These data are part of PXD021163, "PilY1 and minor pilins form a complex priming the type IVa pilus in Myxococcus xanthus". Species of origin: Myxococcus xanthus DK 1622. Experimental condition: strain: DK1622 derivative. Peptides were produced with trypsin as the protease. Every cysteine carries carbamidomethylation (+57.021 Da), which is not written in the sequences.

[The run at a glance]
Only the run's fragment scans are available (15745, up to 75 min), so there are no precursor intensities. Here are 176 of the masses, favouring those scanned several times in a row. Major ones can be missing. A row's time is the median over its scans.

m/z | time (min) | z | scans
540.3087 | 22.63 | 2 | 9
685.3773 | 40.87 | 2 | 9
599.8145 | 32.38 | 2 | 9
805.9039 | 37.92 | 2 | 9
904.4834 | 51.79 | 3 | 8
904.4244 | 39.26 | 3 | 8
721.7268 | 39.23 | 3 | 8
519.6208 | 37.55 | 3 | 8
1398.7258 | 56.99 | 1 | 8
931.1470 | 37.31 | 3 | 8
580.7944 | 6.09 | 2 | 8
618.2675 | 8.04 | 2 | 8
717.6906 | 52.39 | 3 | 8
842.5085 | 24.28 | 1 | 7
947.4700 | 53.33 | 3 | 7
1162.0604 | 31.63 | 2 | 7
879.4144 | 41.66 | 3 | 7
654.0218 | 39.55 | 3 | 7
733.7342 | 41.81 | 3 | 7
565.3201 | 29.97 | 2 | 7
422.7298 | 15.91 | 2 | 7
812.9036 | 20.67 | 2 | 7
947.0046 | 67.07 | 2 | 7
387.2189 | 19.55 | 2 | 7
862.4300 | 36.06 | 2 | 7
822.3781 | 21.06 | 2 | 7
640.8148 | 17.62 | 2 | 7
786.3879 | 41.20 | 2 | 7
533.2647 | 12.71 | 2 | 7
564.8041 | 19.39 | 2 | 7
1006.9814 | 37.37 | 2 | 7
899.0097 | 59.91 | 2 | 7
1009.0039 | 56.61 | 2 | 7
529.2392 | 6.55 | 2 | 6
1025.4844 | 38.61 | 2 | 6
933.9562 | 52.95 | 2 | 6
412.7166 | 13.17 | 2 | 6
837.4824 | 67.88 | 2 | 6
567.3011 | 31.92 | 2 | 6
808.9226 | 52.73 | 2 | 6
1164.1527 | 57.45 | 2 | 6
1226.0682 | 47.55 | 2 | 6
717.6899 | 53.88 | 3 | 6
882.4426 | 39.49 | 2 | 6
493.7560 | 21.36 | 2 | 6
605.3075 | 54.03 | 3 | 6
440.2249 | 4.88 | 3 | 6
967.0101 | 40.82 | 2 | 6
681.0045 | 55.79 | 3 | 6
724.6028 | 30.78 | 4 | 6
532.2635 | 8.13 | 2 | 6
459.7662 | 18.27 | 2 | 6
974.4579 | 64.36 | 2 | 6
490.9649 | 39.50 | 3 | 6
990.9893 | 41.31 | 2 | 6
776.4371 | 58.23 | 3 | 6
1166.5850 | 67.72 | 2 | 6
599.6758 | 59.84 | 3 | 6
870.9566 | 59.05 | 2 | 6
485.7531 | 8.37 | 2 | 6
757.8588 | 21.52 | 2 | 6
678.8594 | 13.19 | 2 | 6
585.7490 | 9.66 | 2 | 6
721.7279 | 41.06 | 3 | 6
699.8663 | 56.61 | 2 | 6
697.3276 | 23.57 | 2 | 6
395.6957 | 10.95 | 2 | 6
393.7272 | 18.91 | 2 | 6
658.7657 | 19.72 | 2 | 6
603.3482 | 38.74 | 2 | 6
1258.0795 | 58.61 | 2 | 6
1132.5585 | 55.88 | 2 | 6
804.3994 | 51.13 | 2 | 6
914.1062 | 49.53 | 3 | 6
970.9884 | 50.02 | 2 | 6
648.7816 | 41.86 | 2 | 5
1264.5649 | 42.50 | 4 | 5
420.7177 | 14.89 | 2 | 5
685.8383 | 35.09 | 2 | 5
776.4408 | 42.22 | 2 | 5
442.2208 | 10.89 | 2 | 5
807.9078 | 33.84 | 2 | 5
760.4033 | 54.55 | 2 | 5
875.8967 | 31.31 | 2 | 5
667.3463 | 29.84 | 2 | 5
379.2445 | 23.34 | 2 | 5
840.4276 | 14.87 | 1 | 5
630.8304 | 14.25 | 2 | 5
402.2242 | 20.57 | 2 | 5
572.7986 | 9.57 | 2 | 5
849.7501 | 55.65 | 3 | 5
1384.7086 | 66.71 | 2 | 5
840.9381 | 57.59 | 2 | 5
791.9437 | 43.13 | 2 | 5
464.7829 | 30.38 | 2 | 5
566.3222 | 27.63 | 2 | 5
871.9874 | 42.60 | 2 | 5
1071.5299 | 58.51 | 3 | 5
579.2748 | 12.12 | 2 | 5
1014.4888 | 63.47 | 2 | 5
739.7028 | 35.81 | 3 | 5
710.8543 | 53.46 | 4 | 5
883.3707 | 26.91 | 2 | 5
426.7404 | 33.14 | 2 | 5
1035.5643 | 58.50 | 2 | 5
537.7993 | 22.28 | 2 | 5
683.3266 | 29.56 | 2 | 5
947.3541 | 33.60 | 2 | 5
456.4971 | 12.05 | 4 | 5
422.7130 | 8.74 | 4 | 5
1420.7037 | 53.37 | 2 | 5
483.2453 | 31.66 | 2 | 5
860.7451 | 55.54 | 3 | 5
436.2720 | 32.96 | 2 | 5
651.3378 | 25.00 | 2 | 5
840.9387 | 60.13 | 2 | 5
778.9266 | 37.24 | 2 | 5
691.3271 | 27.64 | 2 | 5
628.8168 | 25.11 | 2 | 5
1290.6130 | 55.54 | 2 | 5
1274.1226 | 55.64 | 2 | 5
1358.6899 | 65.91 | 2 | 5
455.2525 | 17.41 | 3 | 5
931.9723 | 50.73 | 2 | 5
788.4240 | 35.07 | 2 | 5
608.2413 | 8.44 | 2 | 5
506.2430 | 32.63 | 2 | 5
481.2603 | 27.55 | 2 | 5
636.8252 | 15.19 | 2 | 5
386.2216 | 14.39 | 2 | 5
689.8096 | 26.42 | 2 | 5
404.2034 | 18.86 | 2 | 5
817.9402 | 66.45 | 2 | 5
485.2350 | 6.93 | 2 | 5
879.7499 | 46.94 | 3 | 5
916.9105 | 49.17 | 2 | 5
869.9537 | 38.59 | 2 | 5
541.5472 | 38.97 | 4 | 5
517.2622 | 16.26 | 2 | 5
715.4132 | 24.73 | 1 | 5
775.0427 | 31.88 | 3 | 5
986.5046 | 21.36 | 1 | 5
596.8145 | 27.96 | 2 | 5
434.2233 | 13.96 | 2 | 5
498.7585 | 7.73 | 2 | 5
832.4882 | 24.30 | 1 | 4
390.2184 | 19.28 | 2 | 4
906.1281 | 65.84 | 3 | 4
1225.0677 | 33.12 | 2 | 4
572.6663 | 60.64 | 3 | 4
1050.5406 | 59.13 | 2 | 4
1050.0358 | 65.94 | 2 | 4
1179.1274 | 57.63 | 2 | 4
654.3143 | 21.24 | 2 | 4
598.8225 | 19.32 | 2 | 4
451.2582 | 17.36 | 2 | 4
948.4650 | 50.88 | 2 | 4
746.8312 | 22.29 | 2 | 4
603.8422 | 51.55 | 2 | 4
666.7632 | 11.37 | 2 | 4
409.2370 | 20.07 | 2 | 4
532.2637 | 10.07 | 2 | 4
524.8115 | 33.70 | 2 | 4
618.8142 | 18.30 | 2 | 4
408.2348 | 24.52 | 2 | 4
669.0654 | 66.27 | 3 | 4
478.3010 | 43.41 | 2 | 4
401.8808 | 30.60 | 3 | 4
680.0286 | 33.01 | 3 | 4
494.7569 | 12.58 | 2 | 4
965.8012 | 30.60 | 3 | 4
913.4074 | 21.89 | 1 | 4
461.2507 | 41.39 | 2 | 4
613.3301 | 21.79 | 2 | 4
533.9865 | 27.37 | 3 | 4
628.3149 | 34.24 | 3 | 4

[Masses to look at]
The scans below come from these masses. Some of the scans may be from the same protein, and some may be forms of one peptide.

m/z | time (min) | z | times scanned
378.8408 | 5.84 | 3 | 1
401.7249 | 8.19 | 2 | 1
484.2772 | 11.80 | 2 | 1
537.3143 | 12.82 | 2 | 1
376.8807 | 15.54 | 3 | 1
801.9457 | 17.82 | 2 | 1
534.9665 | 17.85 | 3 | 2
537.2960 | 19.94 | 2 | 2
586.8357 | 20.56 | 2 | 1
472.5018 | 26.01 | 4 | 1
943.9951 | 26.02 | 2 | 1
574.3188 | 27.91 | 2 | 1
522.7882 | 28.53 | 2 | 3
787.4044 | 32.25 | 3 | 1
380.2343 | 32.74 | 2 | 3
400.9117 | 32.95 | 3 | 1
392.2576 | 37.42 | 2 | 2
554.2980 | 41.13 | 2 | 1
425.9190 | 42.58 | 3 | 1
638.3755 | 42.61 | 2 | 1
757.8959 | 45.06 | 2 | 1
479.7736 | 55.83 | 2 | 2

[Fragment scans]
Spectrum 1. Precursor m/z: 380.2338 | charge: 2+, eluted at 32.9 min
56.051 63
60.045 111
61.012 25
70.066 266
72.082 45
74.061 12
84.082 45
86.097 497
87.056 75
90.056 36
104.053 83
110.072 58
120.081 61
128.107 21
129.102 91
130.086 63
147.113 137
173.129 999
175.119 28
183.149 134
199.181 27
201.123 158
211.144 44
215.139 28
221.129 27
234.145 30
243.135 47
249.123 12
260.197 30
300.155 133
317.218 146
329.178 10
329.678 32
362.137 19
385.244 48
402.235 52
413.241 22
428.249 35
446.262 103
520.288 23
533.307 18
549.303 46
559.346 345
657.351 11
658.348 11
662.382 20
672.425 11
Best candidate: SLLEGLK [0.99]
Protein: Tetratricopeptide repeat protein (MXAN_2541, Q1D9B3)
Explained peaks:
56.051 63 unassigned
60.045 111 a1
61.012 25 unassigned
70.066 266 unassigned
72.082 45 unassigned
74.061 12 unassigned
84.082 45 imm K-NH3
86.097 497 imm L/I
87.056 75 unassigned
90.056 36 unassigned
104.053 83 unassigned
110.072 58 unassigned
120.081 61 unassigned
128.107 21 unassigned
129.102 91 y1-H2O
130.086 63 y1-NH3
147.113 137 y1
173.129 999 a2
175.119 28 unassigned
183.149 134 unassigned
199.181 27 unassigned
201.123 158 b2
211.144 44 unassigned
215.139 28 internal LE-CO
221.129 27 unassigned
234.145 30 unassigned
243.135 47 internal LE
249.123 12 unassigned
260.197 30 y2
300.155 133 internal LEG
317.218 146 y3
329.178 10 unassigned
329.678 32 unassigned
362.137 19 unassigned
385.244 48 unassigned
402.235 52 unassigned
413.241 22 internal LLEG
428.249 35 y4-H2O
446.262 103 y4
520.288 23 unassigned
533.307 18 unassigned
549.303 46 unassigned
559.346 345 y5
657.351 11 unassigned
658.348 11 unassigned
662.382 20 unassigned
672.425 11 y6

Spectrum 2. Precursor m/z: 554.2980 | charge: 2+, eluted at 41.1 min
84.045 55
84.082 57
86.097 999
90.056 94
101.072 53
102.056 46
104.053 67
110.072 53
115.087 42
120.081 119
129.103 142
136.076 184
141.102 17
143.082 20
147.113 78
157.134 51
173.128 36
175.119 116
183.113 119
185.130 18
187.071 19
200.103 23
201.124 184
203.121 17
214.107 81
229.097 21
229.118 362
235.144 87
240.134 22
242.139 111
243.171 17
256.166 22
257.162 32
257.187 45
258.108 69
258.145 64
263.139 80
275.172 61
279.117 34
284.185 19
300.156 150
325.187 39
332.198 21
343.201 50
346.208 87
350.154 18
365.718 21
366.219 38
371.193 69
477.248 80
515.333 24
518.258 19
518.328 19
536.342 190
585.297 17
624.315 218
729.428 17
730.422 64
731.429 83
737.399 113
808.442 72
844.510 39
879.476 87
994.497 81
Best candidate: LDAAIFMAQK [0.99]
Protein: Acetyltransferase, GNAT family (MXAN_6182, Q1CZ60)
Explained peaks:
84.045 55 imm Q-NH3
84.082 57 imm K-NH3
86.097 999 imm L/I
90.056 94 unassigned
101.072 53 imm Q
102.056 46 unassigned
104.053 67 imm M
110.072 53 unassigned
115.087 42 internal AA-CO
120.081 119 imm F
129.103 142 y1-H2O
136.076 184 unassigned
141.102 17 unassigned
143.082 20 internal AA
147.113 78 y1
157.134 51 internal AI-CO
173.128 36 unassigned
175.119 116 unassigned
183.113 119 unassigned
185.130 18 internal AI
187.071 19 internal DA
200.103 23 internal AQ
201.124 184 a2
203.121 17 unassigned
214.107 81 unassigned
229.097 21 unassigned
229.118 362 b2
235.144 87 unassigned
240.134 22 unassigned
242.139 111 unassigned
243.171 17 unassigned
256.166 22 internal AAI
257.162 32 y2-H2O
257.187 45 unassigned
258.108 69 internal DAA
258.145 64 y2-NH3
263.139 80 unassigned
275.172 61 y2
279.117 34 internal FM
284.185 19 unassigned
300.156 150 b3
325.187 39 unassigned
332.198 21 internal AIF
343.201 50 unassigned
346.208 87 y3
350.154 18 internal FMA
365.718 21 unassigned
366.219 38 unassigned
371.193 69 b4
477.248 80 y4
515.333 24 unassigned
518.258 19 unassigned
518.328 19 unassigned
536.342 190 unassigned
585.297 17 unassigned
624.315 218 y5
729.428 17 unassigned
730.422 64 unassigned
731.429 83 unassigned
737.399 113 y6
808.442 72 y7
844.510 39 unassigned
879.476 87 y8
994.497 81 y9

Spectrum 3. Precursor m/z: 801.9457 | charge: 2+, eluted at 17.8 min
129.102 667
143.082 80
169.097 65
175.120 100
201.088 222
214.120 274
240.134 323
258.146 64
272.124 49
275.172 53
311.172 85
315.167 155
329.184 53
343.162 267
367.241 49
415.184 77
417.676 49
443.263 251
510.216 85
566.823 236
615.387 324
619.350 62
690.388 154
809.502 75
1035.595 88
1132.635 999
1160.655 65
Best candidate: AAAEKPPEPVVAPAAGK [0.99]
Protein: Uncharacterized protein (MXAN_7460, Q1CVK8)
Explained peaks:
129.102 667 y1-H2O
143.082 80 b2
169.097 65 internal AP
175.120 100 unassigned
201.088 222 internal AE
214.120 274 b3
240.134 323 internal APA
258.146 64 y3-NH3
272.124 49 internal AAE
275.172 53 y3
311.172 85 internal APAA
315.167 155 a4
329.184 53 y4-NH3
343.162 267 b4
367.241 49 unassigned
415.184 77 unassigned
417.676 49 unassigned
443.263 251 y5
510.216 85 unassigned
566.823 236 y12++
615.387 324 unassigned
619.350 62 internal PPEPVV
690.388 154 unassigned
809.502 75 unassigned
1035.595 88 y11
1132.635 999 y12
1160.655 65 unassigned

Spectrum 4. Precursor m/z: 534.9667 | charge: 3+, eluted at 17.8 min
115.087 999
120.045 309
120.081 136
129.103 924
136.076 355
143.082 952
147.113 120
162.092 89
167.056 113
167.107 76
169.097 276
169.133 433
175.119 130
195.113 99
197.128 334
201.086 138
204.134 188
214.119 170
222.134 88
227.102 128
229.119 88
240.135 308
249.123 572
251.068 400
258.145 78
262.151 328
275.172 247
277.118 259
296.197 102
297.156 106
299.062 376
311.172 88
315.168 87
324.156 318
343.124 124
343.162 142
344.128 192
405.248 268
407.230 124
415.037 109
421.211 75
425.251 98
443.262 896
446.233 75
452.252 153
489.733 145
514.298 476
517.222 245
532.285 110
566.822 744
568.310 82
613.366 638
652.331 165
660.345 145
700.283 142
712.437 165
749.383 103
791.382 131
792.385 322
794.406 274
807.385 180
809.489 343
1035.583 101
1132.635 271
The same neutral mass as scan 3, at another charge and at about the same time. The peaks in common include that scan's b2, b3, b4, y3, y5, y11, y12 and y12++.
Best candidate: AAAEKPPEPVVAPAAGK [0.99]
Protein: Uncharacterized protein (MXAN_7460, Q1CVK8)
Explained peaks:
115.087 999 a2
120.045 309 unassigned
120.081 136 unassigned
129.103 924 y1-H2O
136.076 355 unassigned
143.082 952 b2
147.113 120 y1
162.092 89 unassigned
167.056 113 unassigned
167.107 76 unassigned
169.097 276 internal AP
169.133 433 internal PV-CO
175.119 130 unassigned
195.113 99 internal PP
197.128 334 internal PV
201.086 138 internal AE
204.134 188 y2
214.119 170 b3
222.134 88 y5++
227.102 128 internal PE
229.119 88 unassigned
240.135 308 internal APA
249.123 572 unassigned
251.068 400 unassigned
258.145 78 y3-NH3
262.151 328 unassigned
275.172 247 y3
277.118 259 unassigned
296.197 102 internal PVV
297.156 106 internal PAAG
299.062 376 unassigned
311.172 88 internal APAA
315.168 87 a4
324.156 318 internal PPE
343.124 124 unassigned
343.162 142 b4
344.128 192 unassigned
405.248 268 y9++
407.230 124 unassigned
415.037 109 unassigned
421.211 75 internal PPEP
425.251 98 unassigned
443.262 896 y5
446.233 75 b9++
452.252 153 internal EKPP
489.733 145 unassigned
514.298 476 y6
517.222 245 unassigned
532.285 110 unassigned
566.822 744 y12++
568.310 82 b6
613.366 638 y7
652.331 165 unassigned
660.345 145 unassigned
700.283 142 unassigned
712.437 165 y8
749.383 103 unassigned
791.382 131 unassigned
792.385 322 unassigned
794.406 274 b8
807.385 180 unassigned
809.489 343 y9
1035.583 101 y11
1132.635 271 y12

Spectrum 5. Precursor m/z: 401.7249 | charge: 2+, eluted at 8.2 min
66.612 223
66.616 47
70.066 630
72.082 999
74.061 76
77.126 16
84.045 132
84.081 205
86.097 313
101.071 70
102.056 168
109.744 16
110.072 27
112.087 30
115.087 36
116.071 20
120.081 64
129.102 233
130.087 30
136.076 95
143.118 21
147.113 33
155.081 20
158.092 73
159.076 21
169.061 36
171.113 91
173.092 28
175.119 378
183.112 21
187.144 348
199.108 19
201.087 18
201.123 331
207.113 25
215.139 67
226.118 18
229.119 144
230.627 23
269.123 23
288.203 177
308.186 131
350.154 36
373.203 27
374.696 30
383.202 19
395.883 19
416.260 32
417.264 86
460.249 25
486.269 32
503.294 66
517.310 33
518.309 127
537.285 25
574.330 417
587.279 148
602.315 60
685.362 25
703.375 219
Best candidate: VEANTLR [0.98]
Protein: Uncharacterized protein (MXAN_7460, Q1CVK8)
Explained peaks:
66.612 223 unassigned
66.616 47 unassigned
70.066 630 unassigned
72.082 999 imm V
74.061 76 imm T
77.126 16 unassigned
84.045 132 imm E-H2O
84.081 205 unassigned
86.097 313 imm L/I
101.071 70 unassigned
102.056 168 imm E
109.744 16 unassigned
110.072 27 unassigned
112.087 30 imm R-NH3
115.087 36 unassigned
116.071 20 unassigned
120.081 64 unassigned
129.102 233 unassigned
130.087 30 unassigned
136.076 95 unassigned
143.118 21 unassigned
147.113 33 unassigned
155.081 20 unassigned
158.092 73 y1-NH3
159.076 21 unassigned
169.061 36 unassigned
171.113 91 unassigned
173.092 28 internal EA-CO
175.119 378 y1
183.112 21 unassigned
187.144 348 internal TL-CO
199.108 19 unassigned
201.087 18 internal EA
201.123 331 a2
207.113 25 unassigned
215.139 67 internal TL
226.118 18 unassigned
229.119 144 b2
230.627 23 unassigned
269.123 23 unassigned
288.203 177 y2
308.186 131 unassigned
350.154 36 unassigned
373.203 27 unassigned
374.696 30 unassigned
383.202 19 unassigned
395.883 19 unassigned
416.260 32 unassigned
417.264 86 unassigned
460.249 25 unassigned
486.269 32 y4-NH3
503.294 66 y4
517.310 33 unassigned
518.309 127 unassigned
537.285 25 unassigned
574.330 417 y5
587.279 148 unassigned
602.315 60 unassigned
685.362 25 y6-H2O
703.375 219 y6

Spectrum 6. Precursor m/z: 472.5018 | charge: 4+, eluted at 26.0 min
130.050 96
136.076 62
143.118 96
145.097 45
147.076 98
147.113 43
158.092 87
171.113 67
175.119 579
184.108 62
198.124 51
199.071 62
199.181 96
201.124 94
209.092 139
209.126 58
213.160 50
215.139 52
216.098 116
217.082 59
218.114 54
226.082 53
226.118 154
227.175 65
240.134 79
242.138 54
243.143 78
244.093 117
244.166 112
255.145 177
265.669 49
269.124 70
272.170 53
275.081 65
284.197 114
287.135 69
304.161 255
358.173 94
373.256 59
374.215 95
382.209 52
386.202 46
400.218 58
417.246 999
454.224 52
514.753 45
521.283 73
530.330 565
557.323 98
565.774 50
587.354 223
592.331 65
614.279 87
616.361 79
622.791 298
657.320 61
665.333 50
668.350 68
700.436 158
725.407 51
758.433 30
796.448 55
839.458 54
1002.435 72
Best candidate: NKDGLEKNETDIILER [0.99]
Protein: Tetratricopeptide repeat protein (MXAN_2541, Q1D9B3)
Explained peaks:
130.050 96 unassigned
136.076 62 unassigned
143.118 96 internal GL-CO
145.097 45 unassigned
147.076 98 unassigned
147.113 43 unassigned
158.092 87 y1-NH3
171.113 67 internal GL
175.119 579 y1
184.108 62 unassigned
198.124 51 unassigned
199.071 62 internal TD-H2O
199.181 96 internal II-CO
201.124 94 unassigned
209.092 139 unassigned
209.126 58 y3++
213.160 50 unassigned
215.139 52 unassigned
216.098 116 internal NE-CO
217.082 59 internal TD
218.114 54 unassigned
226.082 53 internal NE-H2O
226.118 154 b2-NH3
227.175 65 internal II
240.134 79 unassigned
242.138 54 unassigned
243.143 78 b2
244.093 117 internal NE
244.166 112 unassigned
255.145 177 unassigned
265.669 49 y4++
269.124 70 unassigned
272.170 53 unassigned
275.081 65 unassigned
284.197 114 unassigned
287.135 69 y2-NH3
304.161 255 y2
358.173 94 b3
373.256 59 unassigned
374.215 95 unassigned
382.209 52 unassigned
386.202 46 unassigned
400.218 58 y3-NH3
417.246 999 y3
454.224 52 unassigned
514.753 45 b9++
521.283 73 unassigned
530.330 565 y4
557.323 98 unassigned
565.774 50 unassigned
587.354 223 unassigned
592.331 65 unassigned
614.279 87 b11-NH3++
616.361 79 unassigned
622.791 298 b11++
657.320 61 b6
665.333 50 unassigned
668.350 68 unassigned
700.436 158 unassigned
725.407 51 unassigned
758.433 30 y6
796.448 55 unassigned
839.458 54 unassigned
1002.435 72 unassigned

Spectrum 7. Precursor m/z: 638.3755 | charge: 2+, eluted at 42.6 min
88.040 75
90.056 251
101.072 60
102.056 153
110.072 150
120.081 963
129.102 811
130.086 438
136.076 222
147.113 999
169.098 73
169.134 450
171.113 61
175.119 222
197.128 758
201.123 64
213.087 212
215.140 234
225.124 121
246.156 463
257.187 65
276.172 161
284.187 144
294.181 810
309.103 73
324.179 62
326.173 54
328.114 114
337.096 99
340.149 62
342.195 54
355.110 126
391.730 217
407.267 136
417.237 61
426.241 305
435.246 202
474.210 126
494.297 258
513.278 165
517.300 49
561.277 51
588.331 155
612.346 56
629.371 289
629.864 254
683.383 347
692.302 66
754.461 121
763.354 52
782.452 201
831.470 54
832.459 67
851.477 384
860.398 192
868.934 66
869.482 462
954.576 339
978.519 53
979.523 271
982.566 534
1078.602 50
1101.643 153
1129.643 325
Best candidate: QRLDVAVSLFK [0.98]
Protein: Tetratricopeptide repeat protein (MXAN_2541, Q1D9B3)
Explained peaks:
88.040 75 imm D
90.056 251 unassigned
101.072 60 a1
102.056 153 unassigned
110.072 150 unassigned
120.081 963 imm F
129.102 811 y1-H2O
130.086 438 y1-NH3
136.076 222 unassigned
147.113 999 y1
169.098 73 unassigned
169.134 450 unassigned
171.113 61 internal VA
175.119 222 unassigned
197.128 758 unassigned
201.123 64 internal SL
213.087 212 unassigned
215.140 234 unassigned
225.124 121 unassigned
246.156 463 unassigned
257.187 65 unassigned
276.172 161 y2-H2O
284.187 144 unassigned
294.181 810 y2
309.103 73 unassigned
324.179 62 unassigned
326.173 54 unassigned
328.114 114 unassigned
337.096 99 unassigned
340.149 62 unassigned
342.195 54 b6++
355.110 126 unassigned
391.730 217 b7++
407.267 136 y3
417.237 61 unassigned
426.241 305 b8-H2O++
435.246 202 b8++
474.210 126 unassigned
494.297 258 y4
513.278 165 b4
517.300 49 unassigned
561.277 51 unassigned
588.331 155 unassigned
612.346 56 b5
629.371 289 prec-H2O++
629.864 254 prec-NH3++
683.383 347 b6
692.302 66 unassigned
754.461 121 a7
763.354 52 unassigned
782.452 201 b7
831.470 54 unassigned
832.459 67 unassigned
851.477 384 b8-H2O
860.398 192 unassigned
868.934 66 unassigned
869.482 462 b8
954.576 339 a9
978.519 53 unassigned
979.523 271 unassigned
982.566 534 b9
1078.602 50 unassigned
1101.643 153 a10
1129.643 325 b10

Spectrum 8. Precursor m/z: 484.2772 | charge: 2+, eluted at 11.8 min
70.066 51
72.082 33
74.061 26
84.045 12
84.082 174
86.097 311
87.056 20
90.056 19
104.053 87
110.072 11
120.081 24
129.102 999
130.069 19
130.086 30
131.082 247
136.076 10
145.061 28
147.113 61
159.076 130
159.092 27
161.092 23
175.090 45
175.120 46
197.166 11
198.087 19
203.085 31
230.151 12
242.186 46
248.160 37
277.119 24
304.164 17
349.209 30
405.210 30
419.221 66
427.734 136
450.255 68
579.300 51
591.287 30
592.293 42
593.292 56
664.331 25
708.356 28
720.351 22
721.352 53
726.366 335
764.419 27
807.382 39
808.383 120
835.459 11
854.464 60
Best candidate: IKFETTTK [0.99]
Protein: Tetratricopeptide repeat protein (MXAN_2541, Q1D9B3)
Explained peaks:
70.066 51 unassigned
72.082 33 unassigned
74.061 26 imm T
84.045 12 imm E-H2O
84.082 174 imm K-NH3
86.097 311 imm L/I
87.056 20 unassigned
90.056 19 unassigned
104.053 87 unassigned
110.072 11 unassigned
120.081 24 imm F
129.102 999 y1-H2O
130.069 19 unassigned
130.086 30 y1-NH3
131.082 247 unassigned
136.076 10 unassigned
145.061 28 unassigned
147.113 61 y1
159.076 130 unassigned
159.092 27 unassigned
161.092 23 unassigned
175.090 45 unassigned
175.120 46 unassigned
197.166 11 unassigned
198.087 19 unassigned
203.085 31 unassigned
230.151 12 y2-H2O
242.186 46 b2
248.160 37 y2
277.119 24 unassigned
304.164 17 unassigned
349.209 30 y3
405.210 30 internal KFE
419.221 66 y7-NH3++
427.734 136 y7++
450.255 68 y4
579.300 51 y5
591.287 30 unassigned
592.293 42 unassigned
593.292 56 unassigned
664.331 25 unassigned
708.356 28 y6-H2O
720.351 22 unassigned
721.352 53 unassigned
726.366 335 y6
764.419 27 unassigned
807.382 39 unassigned
808.383 120 unassigned
835.459 11 unassigned
854.464 60 y7

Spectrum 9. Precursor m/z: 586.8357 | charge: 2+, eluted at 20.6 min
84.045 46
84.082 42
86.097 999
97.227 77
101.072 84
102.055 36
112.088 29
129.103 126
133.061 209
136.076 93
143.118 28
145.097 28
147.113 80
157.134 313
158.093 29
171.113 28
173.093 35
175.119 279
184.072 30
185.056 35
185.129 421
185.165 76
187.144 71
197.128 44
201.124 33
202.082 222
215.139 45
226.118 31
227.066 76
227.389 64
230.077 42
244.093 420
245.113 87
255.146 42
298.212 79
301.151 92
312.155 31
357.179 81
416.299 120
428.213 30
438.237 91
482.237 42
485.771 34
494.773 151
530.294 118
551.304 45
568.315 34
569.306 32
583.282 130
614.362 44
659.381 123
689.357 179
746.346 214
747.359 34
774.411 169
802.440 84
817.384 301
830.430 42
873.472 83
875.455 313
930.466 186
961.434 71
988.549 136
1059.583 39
Best candidate: LALTDQDLRK [0.99]
Protein: Tetratricopeptide repeat protein (MXAN_2541, Q1D9B3)
Explained peaks:
84.045 46 imm Q-NH3
84.082 42 imm K-NH3
86.097 999 imm L/I
97.227 77 unassigned
101.072 84 imm Q
102.055 36 unassigned
112.088 29 imm R-NH3
129.103 126 y1-H2O
133.061 209 unassigned
136.076 93 unassigned
143.118 28 unassigned
145.097 28 unassigned
147.113 80 y1
157.134 313 a2
158.093 29 unassigned
171.113 28 unassigned
173.093 35 unassigned
175.119 279 unassigned
184.072 30 unassigned
185.056 35 unassigned
185.129 421 b2
185.165 76 unassigned
187.144 71 internal LT-CO
197.128 44 internal LT-H2O
201.124 33 unassigned
202.082 222 unassigned
215.139 45 internal LT
226.118 31 unassigned
227.066 76 unassigned
227.389 64 unassigned
230.077 42 unassigned
244.093 420 internal DQ
245.113 87 unassigned
255.146 42 unassigned
298.212 79 b3
301.151 92 unassigned
312.155 31 unassigned
357.179 81 internal QDL
416.299 120 y3
428.213 30 unassigned
438.237 91 y7++
482.237 42 unassigned
485.771 34 y8-H2O++
494.773 151 y8++
530.294 118 y9++
551.304 45 unassigned
568.315 34 unassigned
569.306 32 unassigned
583.282 130 unassigned
614.362 44 unassigned
659.381 123 y5
689.357 179 unassigned
746.346 214 unassigned
747.359 34 unassigned
774.411 169 y6
802.440 84 unassigned
817.384 301 unassigned
830.430 42 unassigned
873.472 83 unassigned
875.455 313 y7
930.466 186 unassigned
961.434 71 unassigned
988.549 136 y8
1059.583 39 y9

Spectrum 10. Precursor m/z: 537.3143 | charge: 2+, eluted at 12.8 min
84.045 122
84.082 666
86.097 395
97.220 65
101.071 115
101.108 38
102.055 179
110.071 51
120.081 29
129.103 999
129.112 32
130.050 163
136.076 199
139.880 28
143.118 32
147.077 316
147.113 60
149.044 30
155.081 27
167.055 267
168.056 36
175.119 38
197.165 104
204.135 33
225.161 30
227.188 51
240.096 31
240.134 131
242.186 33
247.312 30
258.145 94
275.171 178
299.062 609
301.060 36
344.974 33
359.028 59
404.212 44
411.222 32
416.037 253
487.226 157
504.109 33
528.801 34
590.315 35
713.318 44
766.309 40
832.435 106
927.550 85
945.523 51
Best candidate: KLLESVEKQ [0.99]
Protein: Uncharacterized protein (MXAN_7038, Q1CWS2)
Explained peaks:
84.045 122 imm E-H2O
84.082 666 imm K-NH3
86.097 395 imm L/I
97.220 65 unassigned
101.071 115 imm Q
101.108 38 a1
102.055 179 imm E
110.071 51 unassigned
120.081 29 unassigned
129.103 999 unassigned
129.112 32 unassigned
130.050 163 y1-NH3
136.076 199 unassigned
139.880 28 unassigned
143.118 32 unassigned
147.077 316 y1
147.113 60 unassigned
149.044 30 unassigned
155.081 27 unassigned
167.055 267 unassigned
168.056 36 unassigned
175.119 38 unassigned
197.165 104 unassigned
204.135 33 unassigned
225.161 30 b2-NH3
227.188 51 unassigned
240.096 31 unassigned
240.134 131 unassigned
242.186 33 b2
247.312 30 unassigned
258.145 94 y2-NH3
275.171 178 y2
299.062 609 unassigned
301.060 36 unassigned
344.974 33 unassigned
359.028 59 unassigned
404.212 44 y3
411.222 32 unassigned
416.037 253 unassigned
487.226 157 unassigned
504.109 33 unassigned
528.801 34 prec-NH3++
590.315 35 y5
713.318 44 unassigned
766.309 40 unassigned
832.435 106 y7
927.550 85 b8
945.523 51 y8

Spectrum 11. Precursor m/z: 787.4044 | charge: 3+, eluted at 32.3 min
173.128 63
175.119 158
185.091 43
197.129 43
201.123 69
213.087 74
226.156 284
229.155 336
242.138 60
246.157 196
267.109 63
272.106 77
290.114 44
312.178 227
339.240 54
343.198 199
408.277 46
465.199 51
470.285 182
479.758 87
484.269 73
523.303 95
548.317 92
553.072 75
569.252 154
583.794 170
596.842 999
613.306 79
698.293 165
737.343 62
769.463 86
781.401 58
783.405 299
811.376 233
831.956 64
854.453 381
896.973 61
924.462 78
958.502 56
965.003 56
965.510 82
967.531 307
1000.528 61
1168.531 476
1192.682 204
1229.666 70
Best candidate: ASMAAHELLEDPKLAGLHTEAR [0.99]
Protein: Tetratricopeptide repeat protein (MXAN_2541, Q1D9B3)
Explained peaks:
173.128 63 unassigned
175.119 158 y1
185.091 43 internal DP-CO
197.129 43 unassigned
201.123 69 unassigned
213.087 74 internal DP
226.156 284 internal PK
229.155 336 unassigned
242.138 60 unassigned
246.157 196 y2
267.109 63 internal HE
272.106 77 b3-H2O
290.114 44 b3
312.178 227 unassigned
339.240 54 internal PKL
343.198 199 unassigned
408.277 46 unassigned
465.199 51 unassigned
470.285 182 unassigned
479.758 87 unassigned
484.269 73 y9++
523.303 95 unassigned
548.317 92 y10++
553.072 75 unassigned
569.252 154 b6
583.794 170 unassigned
596.842 999 y11++
613.306 79 y5
698.293 165 b7
737.343 62 unassigned
769.463 86 unassigned
781.401 58 prec-H2O+++
783.405 299 y7
811.376 233 b8
831.956 64 y15++
854.453 381 y8
896.973 61 unassigned
924.462 78 b9
958.502 56 unassigned
965.003 56 y17++
965.510 82 y17++ M+1
967.531 307 y9
1000.528 61 y18++
1168.531 476 b11
1192.682 204 y11
1229.666 70 unassigned

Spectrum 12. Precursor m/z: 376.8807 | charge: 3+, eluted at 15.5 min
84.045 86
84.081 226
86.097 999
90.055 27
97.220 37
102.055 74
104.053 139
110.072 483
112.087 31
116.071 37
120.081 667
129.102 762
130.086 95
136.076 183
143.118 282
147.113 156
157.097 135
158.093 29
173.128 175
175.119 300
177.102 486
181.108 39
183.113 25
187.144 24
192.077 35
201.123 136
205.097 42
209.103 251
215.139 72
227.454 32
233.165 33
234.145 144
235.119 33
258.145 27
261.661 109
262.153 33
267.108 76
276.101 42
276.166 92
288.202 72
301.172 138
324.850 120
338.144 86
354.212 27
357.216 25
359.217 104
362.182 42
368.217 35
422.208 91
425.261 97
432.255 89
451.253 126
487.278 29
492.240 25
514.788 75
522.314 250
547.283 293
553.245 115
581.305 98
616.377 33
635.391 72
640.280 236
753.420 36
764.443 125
Best candidate: GVAHEIPHIR [0.99]
Protein: Hydrolase, alpha/beta fold family (MXAN_7232, Q1CW78)
Explained peaks:
84.045 86 imm E-H2O
84.081 226 unassigned
86.097 999 imm L/I
90.055 27 unassigned
97.220 37 unassigned
102.055 74 imm E
104.053 139 unassigned
110.072 483 imm H
112.087 31 imm R-NH3
116.071 37 unassigned
120.081 667 unassigned
129.102 762 a2
130.086 95 unassigned
136.076 183 unassigned
143.118 282 unassigned
147.113 156 unassigned
157.097 135 b2
158.093 29 y1-NH3
173.128 175 unassigned
175.119 300 y1
177.102 486 unassigned
181.108 39 unassigned
183.113 25 unassigned
187.144 24 unassigned
192.077 35 unassigned
201.123 136 unassigned
205.097 42 unassigned
209.103 251 unassigned
215.139 72 unassigned
227.454 32 unassigned
233.165 33 unassigned
234.145 144 unassigned
235.119 33 unassigned
258.145 27 unassigned
261.661 109 y4++
262.153 33 unassigned
267.108 76 unassigned
276.101 42 unassigned
276.166 92 unassigned
288.202 72 y2
301.172 138 y7+++
324.850 120 y8+++
338.144 86 internal AHE
354.212 27 unassigned
357.216 25 unassigned
359.217 104 unassigned
362.182 42 unassigned
368.217 35 unassigned
422.208 91 unassigned
425.261 97 y3
432.255 89 unassigned
451.253 126 y7++
487.278 29 unassigned
492.240 25 unassigned
514.788 75 unassigned
522.314 250 y4
547.283 293 unassigned
553.245 115 unassigned
581.305 98 unassigned
616.377 33 unassigned
635.391 72 unassigned
640.280 236 unassigned
753.420 36 unassigned
764.443 125 y6

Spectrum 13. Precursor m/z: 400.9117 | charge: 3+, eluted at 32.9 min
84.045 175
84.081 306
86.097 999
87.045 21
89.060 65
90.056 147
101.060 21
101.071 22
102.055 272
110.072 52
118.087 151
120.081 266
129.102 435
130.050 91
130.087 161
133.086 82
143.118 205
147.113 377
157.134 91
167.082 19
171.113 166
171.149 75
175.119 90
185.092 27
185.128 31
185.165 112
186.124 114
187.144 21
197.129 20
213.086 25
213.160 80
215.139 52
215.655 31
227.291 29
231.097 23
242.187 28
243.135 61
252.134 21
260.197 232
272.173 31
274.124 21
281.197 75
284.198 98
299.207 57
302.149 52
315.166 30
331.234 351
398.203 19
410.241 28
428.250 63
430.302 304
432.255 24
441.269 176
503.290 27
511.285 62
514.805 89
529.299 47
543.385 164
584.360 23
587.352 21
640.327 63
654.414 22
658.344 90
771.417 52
Best candidate: GKLETELVALK [0.99]
Protein: Tetratricopeptide repeat protein (MXAN_2541, Q1D9B3)
Explained peaks:
84.045 175 imm E-H2O
84.081 306 imm K-NH3
86.097 999 imm L/I
87.045 21 unassigned
89.060 65 unassigned
90.056 147 unassigned
101.060 21 unassigned
101.071 22 unassigned
102.055 272 imm E
110.072 52 unassigned
118.087 151 unassigned
120.081 266 unassigned
129.102 435 y1-H2O
130.050 91 unassigned
130.087 161 y1-NH3
133.086 82 unassigned
143.118 205 internal VA-CO
147.113 377 y1
157.134 91 internal AL-CO
167.082 19 unassigned
171.113 166 internal VA
171.149 75 unassigned
175.119 90 unassigned
185.092 27 unassigned
185.128 31 internal AL
185.165 112 internal LV-CO
186.124 114 b2
187.144 21 unassigned
197.129 20 unassigned
213.086 25 internal ET-H2O
213.160 80 internal LV
215.139 52 internal LE-CO
215.655 31 y4++
227.291 29 unassigned
231.097 23 internal ET
242.187 28 y2-H2O
243.135 61 internal LE
252.134 21 unassigned
260.197 232 y2
272.173 31 unassigned
274.124 21 unassigned
281.197 75 b3-H2O
284.198 98 internal LVA
299.207 57 b3
302.149 52 unassigned
315.166 30 unassigned
331.234 351 y3
398.203 19 unassigned
410.241 28 b4-H2O
428.250 63 b4
430.302 304 y4
432.255 24 unassigned
441.269 176 unassigned
503.290 27 unassigned
511.285 62 b5-H2O
514.805 89 unassigned
529.299 47 b5
543.385 164 y5
584.360 23 unassigned
587.352 21 unassigned
640.327 63 b6-H2O
654.414 22 y6-H2O
658.344 90 b6
771.417 52 b7

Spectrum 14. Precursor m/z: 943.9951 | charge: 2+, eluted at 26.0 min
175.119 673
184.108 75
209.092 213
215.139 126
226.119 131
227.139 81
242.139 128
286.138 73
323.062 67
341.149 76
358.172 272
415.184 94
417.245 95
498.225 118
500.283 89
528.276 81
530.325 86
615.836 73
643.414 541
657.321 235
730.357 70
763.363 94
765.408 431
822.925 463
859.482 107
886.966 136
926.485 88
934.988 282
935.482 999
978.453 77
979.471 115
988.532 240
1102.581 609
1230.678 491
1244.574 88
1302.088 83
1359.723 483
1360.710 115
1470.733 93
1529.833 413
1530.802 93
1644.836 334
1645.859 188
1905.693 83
The same neutral mass as scan 6, at another charge and at about the same time. The peaks in common include scan 6's b3, b6, y1, y3 and y4.
Best candidate: NKDGLEKNETDIILER [0.99]
Protein: Tetratricopeptide repeat protein (MXAN_2541, Q1D9B3)
Explained peaks:
175.119 673 y1
184.108 75 unassigned
209.092 213 unassigned
215.139 126 unassigned
226.119 131 b2-NH3
227.139 81 unassigned
242.139 128 unassigned
286.138 73 internal DGL
323.062 67 unassigned
341.149 76 b3-NH3
358.172 272 b3
415.184 94 internal DGLE
417.245 95 y3
498.225 118 unassigned
500.283 89 a5
528.276 81 b5
530.325 86 y4
615.836 73 y10++
643.414 541 y5
657.321 235 b6
730.357 70 unassigned
763.363 94 unassigned
765.408 431 y13++
822.925 463 y14++
859.482 107 y7
886.966 136 y15++
926.485 88 unassigned
934.988 282 prec-H2O++
935.482 999 prec-NH3++
978.453 77 unassigned
979.471 115 unassigned
988.532 240 y8
1102.581 609 y9
1230.678 491 y10
1244.574 88 b11
1302.088 83 unassigned
1359.723 483 y11
1360.710 115 unassigned
1470.733 93 b13
1529.833 413 y13
1530.802 93 unassigned
1644.836 334 y14
1645.859 188 unassigned
1905.693 83 unassigned

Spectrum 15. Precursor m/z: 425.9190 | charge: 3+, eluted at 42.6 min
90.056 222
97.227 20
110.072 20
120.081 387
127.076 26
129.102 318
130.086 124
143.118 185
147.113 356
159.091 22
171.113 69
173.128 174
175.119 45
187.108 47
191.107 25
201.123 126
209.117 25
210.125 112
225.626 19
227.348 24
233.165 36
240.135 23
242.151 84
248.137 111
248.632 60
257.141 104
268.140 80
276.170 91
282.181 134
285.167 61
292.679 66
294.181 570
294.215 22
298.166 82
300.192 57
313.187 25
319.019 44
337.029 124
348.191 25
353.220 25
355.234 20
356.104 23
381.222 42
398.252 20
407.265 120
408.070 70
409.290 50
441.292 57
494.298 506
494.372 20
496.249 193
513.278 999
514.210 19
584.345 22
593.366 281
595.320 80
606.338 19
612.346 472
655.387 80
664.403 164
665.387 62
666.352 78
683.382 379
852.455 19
Same neutral mass as scan 7, at another charge and at about the same time. Shared peaks include that scan's b4, b5, b6, y1, y2, y3 and y4.
Best candidate: QRLDVAVSLFK [0.99]
Protein: Tetratricopeptide repeat protein (MXAN_2541, Q1D9B3)
Explained peaks:
90.056 222 unassigned
97.227 20 unassigned
110.072 20 unassigned
120.081 387 imm F
127.076 26 unassigned
129.102 318 y1-H2O
130.086 124 y1-NH3
143.118 185 internal VA-CO
147.113 356 y1
159.091 22 unassigned
171.113 69 internal VA
173.128 174 internal SL-CO
175.119 45 unassigned
187.108 47 internal VS
191.107 25 unassigned
201.123 126 internal SL
209.117 25 unassigned
210.125 112 unassigned
225.626 19 unassigned
227.348 24 unassigned
233.165 36 unassigned
240.135 23 unassigned
242.151 84 unassigned
248.137 111 b4-H2O++
248.632 60 b4-NH3++
257.141 104 b4++
268.140 80 b2-NH3
276.170 91 y2-H2O
282.181 134 internal VSL-H2O
285.167 61 b2
292.679 66 unassigned
294.181 570 y2
294.215 22 unassigned
298.166 82 b5-NH3++
300.192 57 internal VSL
313.187 25 unassigned
319.019 44 unassigned
337.029 124 unassigned
348.191 25 internal SLF
353.220 25 unassigned
355.234 20 unassigned
356.104 23 unassigned
381.222 42 b3-NH3
398.252 20 b3
407.265 120 y3
408.070 70 unassigned
409.290 50 unassigned
441.292 57 unassigned
494.298 506 y4
494.372 20 unassigned
496.249 193 b4-NH3
513.278 999 b4
514.210 19 unassigned
584.345 22 unassigned
593.366 281 y5
595.320 80 b5-NH3
606.338 19 unassigned
612.346 472 b5
655.387 80 a6
664.403 164 y6
665.387 62 unassigned
666.352 78 b6-NH3
683.382 379 b6
852.455 19 b8-NH3

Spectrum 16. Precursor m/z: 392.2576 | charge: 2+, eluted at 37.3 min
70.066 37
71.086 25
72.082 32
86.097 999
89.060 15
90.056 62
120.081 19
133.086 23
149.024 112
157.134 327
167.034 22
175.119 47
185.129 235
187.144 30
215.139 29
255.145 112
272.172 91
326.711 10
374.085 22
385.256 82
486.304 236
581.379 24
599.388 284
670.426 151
Best candidate: LALTIPR [0.99]
Protein: Tetratricopeptide repeat protein (MXAN_2541, Q1D9B3)
Explained peaks:
70.066 37 imm P
71.086 25 unassigned
72.082 32 unassigned
86.097 999 imm L/I
89.060 15 unassigned
90.056 62 unassigned
120.081 19 unassigned
133.086 23 unassigned
149.024 112 unassigned
157.134 327 a2
167.034 22 unassigned
175.119 47 y1
185.129 235 b2
187.144 30 internal LT-CO
215.139 29 internal LT
255.145 112 y2-NH3
272.172 91 y2
326.711 10 y6-H2O++
374.085 22 unassigned
385.256 82 y3
486.304 236 y4
581.379 24 y5-H2O
599.388 284 y5
670.426 151 y6

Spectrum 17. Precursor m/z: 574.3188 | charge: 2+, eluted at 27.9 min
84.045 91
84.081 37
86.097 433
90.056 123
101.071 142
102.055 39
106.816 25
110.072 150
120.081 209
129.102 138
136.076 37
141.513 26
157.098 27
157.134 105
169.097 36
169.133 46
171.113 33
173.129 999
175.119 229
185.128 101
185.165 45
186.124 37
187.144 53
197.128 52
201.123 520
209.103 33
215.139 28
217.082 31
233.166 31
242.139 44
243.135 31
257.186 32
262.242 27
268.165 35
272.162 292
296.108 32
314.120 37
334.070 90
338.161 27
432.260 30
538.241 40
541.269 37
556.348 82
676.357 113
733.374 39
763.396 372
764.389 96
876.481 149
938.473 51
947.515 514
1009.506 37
Best candidate: TVALSTSLAER [0.99]
Protein: Permease (MXAN_1605, Q1DBW6)
Explained peaks:
84.045 91 imm E-H2O
84.081 37 unassigned
86.097 433 imm L/I
90.056 123 unassigned
101.071 142 unassigned
102.055 39 imm E
106.816 25 unassigned
110.072 150 unassigned
120.081 209 unassigned
129.102 138 unassigned
136.076 37 unassigned
141.513 26 unassigned
157.098 27 unassigned
157.134 105 internal AL-CO
169.097 36 unassigned
169.133 46 unassigned
171.113 33 internal VA
173.129 999 a2
175.119 229 y1
185.128 101 internal AL
185.165 45 unassigned
186.124 37 unassigned
187.144 53 unassigned
197.128 52 unassigned
201.123 520 b2
209.103 33 unassigned
215.139 28 unassigned
217.082 31 unassigned
233.166 31 unassigned
242.139 44 unassigned
243.135 31 unassigned
257.186 32 unassigned
262.242 27 unassigned
268.165 35 unassigned
272.162 292 b3
296.108 32 unassigned
314.120 37 unassigned
334.070 90 unassigned
338.161 27 unassigned
432.260 30 unassigned
538.241 40 unassigned
541.269 37 unassigned
556.348 82 unassigned
676.357 113 y6
733.374 39 unassigned
763.396 372 y7
764.389 96 unassigned
876.481 149 y8
938.473 51 unassigned
947.515 514 y9
1009.506 37 unassigned

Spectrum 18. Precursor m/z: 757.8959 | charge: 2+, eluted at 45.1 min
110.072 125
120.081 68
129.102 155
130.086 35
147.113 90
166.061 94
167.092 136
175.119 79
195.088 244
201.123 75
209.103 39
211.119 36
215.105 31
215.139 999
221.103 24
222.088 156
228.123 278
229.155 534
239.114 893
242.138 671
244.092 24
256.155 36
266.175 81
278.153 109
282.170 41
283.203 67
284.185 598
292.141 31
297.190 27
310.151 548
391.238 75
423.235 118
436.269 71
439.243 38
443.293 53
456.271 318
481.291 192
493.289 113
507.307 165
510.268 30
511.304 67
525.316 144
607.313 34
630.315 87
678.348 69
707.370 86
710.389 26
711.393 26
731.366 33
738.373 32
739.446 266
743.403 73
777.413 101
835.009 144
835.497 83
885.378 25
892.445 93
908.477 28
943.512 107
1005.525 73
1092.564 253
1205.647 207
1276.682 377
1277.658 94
Best candidate: THALSIDVASELMK [0.99]
Protein: Protein translocase subunit SecE (secE, Q1D7U9)
Explained peaks:
110.072 125 imm H
120.081 68 unassigned
129.102 155 y1-H2O
130.086 35 y1-NH3
147.113 90 y1
166.061 94 unassigned
167.092 136 unassigned
175.119 79 unassigned
195.088 244 unassigned
201.123 75 unassigned
209.103 39 unassigned
211.119 36 a2
215.105 31 unassigned
215.139 999 unassigned
221.103 24 b2-H2O
222.088 156 unassigned
228.123 278 unassigned
229.155 534 unassigned
239.114 893 b2
242.138 671 unassigned
244.092 24 unassigned
256.155 36 unassigned
266.175 81 unassigned
278.153 109 y2
282.170 41 unassigned
283.203 67 unassigned
284.185 598 unassigned
292.141 31 b3-H2O
297.190 27 unassigned
310.151 548 b3
391.238 75 y3
423.235 118 b4
436.269 71 unassigned
439.243 38 unassigned
443.293 53 unassigned
456.271 318 unassigned
481.291 192 unassigned
493.289 113 unassigned
507.307 165 unassigned
510.268 30 b5
511.304 67 unassigned
525.316 144 unassigned
607.313 34 y5
630.315 87 unassigned
678.348 69 y6
707.370 86 y13++
710.389 26 unassigned
711.393 26 unassigned
731.366 33 unassigned
738.373 32 b7
739.446 266 unassigned
743.403 73 unassigned
777.413 101 y7
835.009 144 unassigned
835.497 83 unassigned
885.378 25 unassigned
892.445 93 y8
908.477 28 b9
943.512 107 unassigned
1005.525 73 y9
1092.564 253 y10
1205.647 207 y11
1276.682 377 y12
1277.658 94 unassigned

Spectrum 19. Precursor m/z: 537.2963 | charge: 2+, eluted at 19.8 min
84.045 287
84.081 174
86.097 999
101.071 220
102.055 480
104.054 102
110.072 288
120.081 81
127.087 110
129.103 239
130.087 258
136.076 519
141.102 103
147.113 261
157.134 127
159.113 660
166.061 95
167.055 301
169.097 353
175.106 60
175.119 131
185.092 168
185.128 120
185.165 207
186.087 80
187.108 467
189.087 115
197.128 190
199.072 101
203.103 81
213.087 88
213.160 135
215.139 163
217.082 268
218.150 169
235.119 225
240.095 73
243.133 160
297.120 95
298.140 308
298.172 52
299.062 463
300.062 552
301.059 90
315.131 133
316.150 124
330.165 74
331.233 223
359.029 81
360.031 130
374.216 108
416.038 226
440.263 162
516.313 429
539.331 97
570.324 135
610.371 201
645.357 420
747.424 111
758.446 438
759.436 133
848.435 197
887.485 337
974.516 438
Best candidate: VSELEGQLAK [0.99]
Protein: Uncharacterized protein (MXAN_7460, Q1CVK8)
Explained peaks:
84.045 287 imm E-H2O
84.081 174 imm K-NH3
86.097 999 imm L/I
101.071 220 imm Q
102.055 480 imm E
104.054 102 unassigned
110.072 288 unassigned
120.081 81 unassigned
127.087 110 unassigned
129.103 239 y1-H2O
130.087 258 y1-NH3
136.076 519 unassigned
141.102 103 unassigned
147.113 261 y1
157.134 127 internal LA-CO
159.113 660 a2
166.061 95 unassigned
167.055 301 unassigned
169.097 353 b2-H2O
175.106 60 unassigned
175.119 131 unassigned
185.092 168 unassigned
185.128 120 internal LA
185.165 207 unassigned
186.087 80 internal GQ
187.108 467 b2
189.087 115 internal SE-CO
197.128 190 unassigned
199.072 101 internal SE-H2O
203.103 81 unassigned
213.087 88 unassigned
213.160 135 unassigned
215.139 163 internal EL-CO
217.082 268 internal SE
218.150 169 y2
235.119 225 unassigned
240.095 73 unassigned
243.133 160 internal EL
297.120 95 internal EGQ-H2O
298.140 308 b3-H2O
298.172 52 unassigned
299.062 463 unassigned
300.062 552 unassigned
301.059 90 unassigned
315.131 133 internal EGQ
316.150 124 b3
330.165 74 internal SEL
331.233 223 y3
359.029 81 unassigned
360.031 130 unassigned
374.216 108 unassigned
416.038 226 unassigned
440.263 162 unassigned
516.313 429 y5
539.331 97 unassigned
570.324 135 unassigned
610.371 201 unassigned
645.357 420 y6
747.424 111 unassigned
758.446 438 y7
759.436 133 unassigned
848.435 197 unassigned
887.485 337 y8
974.516 438 y9

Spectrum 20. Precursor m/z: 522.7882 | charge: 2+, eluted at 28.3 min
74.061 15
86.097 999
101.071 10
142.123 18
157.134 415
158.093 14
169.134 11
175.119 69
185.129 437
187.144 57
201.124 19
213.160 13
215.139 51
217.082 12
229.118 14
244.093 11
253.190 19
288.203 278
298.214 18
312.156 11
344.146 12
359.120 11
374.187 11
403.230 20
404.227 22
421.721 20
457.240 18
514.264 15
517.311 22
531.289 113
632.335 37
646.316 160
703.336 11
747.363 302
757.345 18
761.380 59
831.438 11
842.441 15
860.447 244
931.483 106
Relative to scan 9, this peptide measures about 128.10 Da lighter. The peaks in common include that scan's b2 and b3. Moved by the same mass, divided by the ion's charge: that scan's y3 to 288.203 (y2 here), y5 to 531.289 (y4 here), y6 to 646.316 (y5 here), y7 to 747.363 (y6 here), y7++ to 374.187 (y6++ here).
Best candidate: LALTDQDLR [0.99]
Protein: Tetratricopeptide repeat protein (MXAN_2541, Q1D9B3)
Explained peaks:
74.061 15 imm T
86.097 999 imm L/I
101.071 10 imm Q
142.123 18 unassigned
157.134 415 a2
158.093 14 y1-NH3
169.134 11 unassigned
175.119 69 y1
185.129 437 b2
187.144 57 internal LT-CO
201.124 19 internal DL-CO
213.160 13 unassigned
215.139 51 internal LT
217.082 12 internal TD
229.118 14 internal DL
244.093 11 internal DQ
253.190 19 unassigned
288.203 278 y2
298.214 18 b3
312.156 11 unassigned
344.146 12 unassigned
359.120 11 internal DQD
374.187 11 y6++
403.230 20 y3
404.227 22 unassigned
421.721 20 y7-H2O++
457.240 18 y8-H2O++
514.264 15 y4-NH3
517.311 22 unassigned
531.289 113 y4
632.335 37 unassigned
646.316 160 y5
703.336 11 unassigned
747.363 302 y6
757.345 18 unassigned
761.380 59 unassigned
831.438 11 unassigned
842.441 15 y7-H2O
860.447 244 y7
931.483 106 y8
Apparently also in the isolation window: ALVEDITAGR [z=2] - y4 404.227; y5 517.311; y6 632.335; y7 761.380

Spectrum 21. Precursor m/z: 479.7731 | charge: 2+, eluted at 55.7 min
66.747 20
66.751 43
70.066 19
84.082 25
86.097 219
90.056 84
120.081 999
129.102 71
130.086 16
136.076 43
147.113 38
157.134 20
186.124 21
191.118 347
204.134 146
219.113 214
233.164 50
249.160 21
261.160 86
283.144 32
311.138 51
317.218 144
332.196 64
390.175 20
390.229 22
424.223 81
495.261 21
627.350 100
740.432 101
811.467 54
Best candidate: FALFYLGK [0.99]
Protein: Tetratricopeptide repeat protein (MXAN_2541, Q1D9B3)
Explained peaks:
66.747 20 unassigned
66.751 43 unassigned
70.066 19 unassigned
84.082 25 imm K-NH3
86.097 219 imm L/I
90.056 84 unassigned
120.081 999 imm F
129.102 71 y1-H2O
130.086 16 y1-NH3
136.076 43 imm Y
147.113 38 y1
157.134 20 unassigned
186.124 21 y2-H2O
191.118 347 a2
204.134 146 y2
219.113 214 b2
233.164 50 internal LF-CO
249.160 21 unassigned
261.160 86 internal LF
283.144 32 internal FY-CO
311.138 51 internal FY
317.218 144 y3
332.196 64 b3
390.175 20 unassigned
390.229 22 unassigned
424.223 81 internal LFY
495.261 21 internal ALFY
627.350 100 y5
740.432 101 y6
811.467 54 y7

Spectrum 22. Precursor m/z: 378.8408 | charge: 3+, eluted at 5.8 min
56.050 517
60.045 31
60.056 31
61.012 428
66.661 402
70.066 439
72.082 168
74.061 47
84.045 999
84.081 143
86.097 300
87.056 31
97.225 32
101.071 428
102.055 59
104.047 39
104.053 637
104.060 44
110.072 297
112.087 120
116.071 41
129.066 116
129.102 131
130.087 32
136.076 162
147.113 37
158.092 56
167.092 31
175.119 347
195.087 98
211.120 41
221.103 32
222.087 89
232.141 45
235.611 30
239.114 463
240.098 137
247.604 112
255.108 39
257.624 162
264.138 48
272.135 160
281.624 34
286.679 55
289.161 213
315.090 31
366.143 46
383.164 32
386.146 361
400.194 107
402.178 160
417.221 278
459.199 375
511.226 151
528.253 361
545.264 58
Best candidate: THYGMQQNR [0.99]
Protein: Tetratricopeptide repeat protein (MXAN_2541, Q1D9B3)
Explained peaks:
56.050 517 unassigned
60.045 31 unassigned
60.056 31 unassigned
61.012 428 unassigned
66.661 402 unassigned
70.066 439 unassigned
72.082 168 unassigned
74.061 47 a1
84.045 999 imm Q-NH3
84.081 143 unassigned
86.097 300 unassigned
87.056 31 imm N
97.225 32 unassigned
101.071 428 imm Q
102.055 59 unassigned
104.047 39 unassigned
104.053 637 imm M
104.060 44 unassigned
110.072 297 imm H
112.087 120 imm R-NH3
116.071 41 unassigned
129.066 116 unassigned
129.102 131 unassigned
130.087 32 unassigned
136.076 162 imm Y
147.113 37 unassigned
158.092 56 y1-NH3
167.092 31 unassigned
175.119 347 y1
195.087 98 unassigned
211.120 41 a2
221.103 32 b2-H2O
222.087 89 unassigned
232.141 45 unassigned
235.611 30 unassigned
239.114 463 b2
240.098 137 unassigned
247.604 112 unassigned
255.108 39 unassigned
257.624 162 unassigned
264.138 48 unassigned
272.135 160 y2-NH3
281.624 34 unassigned
286.679 55 unassigned
289.161 213 y2
315.090 31 unassigned
366.143 46 unassigned
383.164 32 unassigned
386.146 361 unassigned
400.194 107 y3-NH3
402.178 160 b3
417.221 278 y3
459.199 375 b4
511.226 151 unassigned
528.253 361 y4-NH3
545.264 58 unassigned

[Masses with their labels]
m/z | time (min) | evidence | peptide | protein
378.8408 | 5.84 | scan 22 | THYGMQQNR | Tetratricopeptide repeat protein (Q1D9B3)
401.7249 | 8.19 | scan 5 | VEANTLR | Uncharacterized protein (Q1CVK8)
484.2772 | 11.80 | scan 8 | IKFETTTK | Tetratricopeptide repeat protein (Q1D9B3)
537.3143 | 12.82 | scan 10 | KLLESVEKQ | Uncharacterized protein (Q1CWS2)
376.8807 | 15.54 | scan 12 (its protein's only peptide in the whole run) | GVAHEIPHIR | Hydrolase, alpha/beta fold family (Q1CW78) (rests on one peptide)
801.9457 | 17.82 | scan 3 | AAAEKPPEPVVAPAAGK | Uncharacterized protein (Q1CVK8)
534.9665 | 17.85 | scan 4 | AAAEKPPEPVVAPAAGK | Uncharacterized protein (Q1CVK8)
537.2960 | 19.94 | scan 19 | VSELEGQLAK | Uncharacterized protein (Q1CVK8)
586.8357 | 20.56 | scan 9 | LALTDQDLRK | Tetratricopeptide repeat protein (Q1D9B3)
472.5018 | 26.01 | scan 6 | NKDGLEKNETDIILER | Tetratricopeptide repeat protein (Q1D9B3)
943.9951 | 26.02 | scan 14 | NKDGLEKNETDIILER | Tetratricopeptide repeat protein (Q1D9B3)
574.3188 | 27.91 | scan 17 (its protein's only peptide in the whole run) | TVALSTSLAER | Permease (Q1DBW6) (rests on one peptide)
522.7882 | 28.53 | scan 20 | LALTDQDLR | Tetratricopeptide repeat protein (Q1D9B3)
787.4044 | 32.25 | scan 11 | ASMAAHELLEDPKLAGLHTEAR | Tetratricopeptide repeat protein (Q1D9B3)
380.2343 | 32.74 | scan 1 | SLLEGLK | Tetratricopeptide repeat protein (Q1D9B3)
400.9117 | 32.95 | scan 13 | GKLETELVALK | Tetratricopeptide repeat protein (Q1D9B3)
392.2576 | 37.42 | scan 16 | LALTIPR | Tetratricopeptide repeat protein (Q1D9B3)
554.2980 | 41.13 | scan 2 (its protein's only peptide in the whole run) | LDAAIFMAQK | Acetyltransferase, GNAT family (Q1CZ60) (rests on one peptide)
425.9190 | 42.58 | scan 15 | QRLDVAVSLFK | Tetratricopeptide repeat protein (Q1D9B3)
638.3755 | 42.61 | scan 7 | QRLDVAVSLFK | Tetratricopeptide repeat protein (Q1D9B3)
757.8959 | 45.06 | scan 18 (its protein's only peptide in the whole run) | THALSIDVASELMK | secE (rests on one peptide)
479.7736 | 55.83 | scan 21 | FALFYLGK | Tetratricopeptide repeat protein (Q1D9B3)

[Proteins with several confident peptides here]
- Scans 1, 6, 7, 8, 9, 11, 13, 14, 15, 16, 20, 21 and 22: 11 peptides of Tetratricopeptide repeat protein (MXAN_2541, Q1D9B3). These scans cover residues 144-154, 161-182, 289-295, 372-388, 495-510, 514-523, 553-559, 575-585 and 594-601 of its 673 residues.
- Scans 3, 4, 5 and 19: 3 peptides of Uncharacterized protein (MXAN_7460, Q1CVK8). These scans cover residues 40-46, 63-72 and 82-98 of its 102 residues.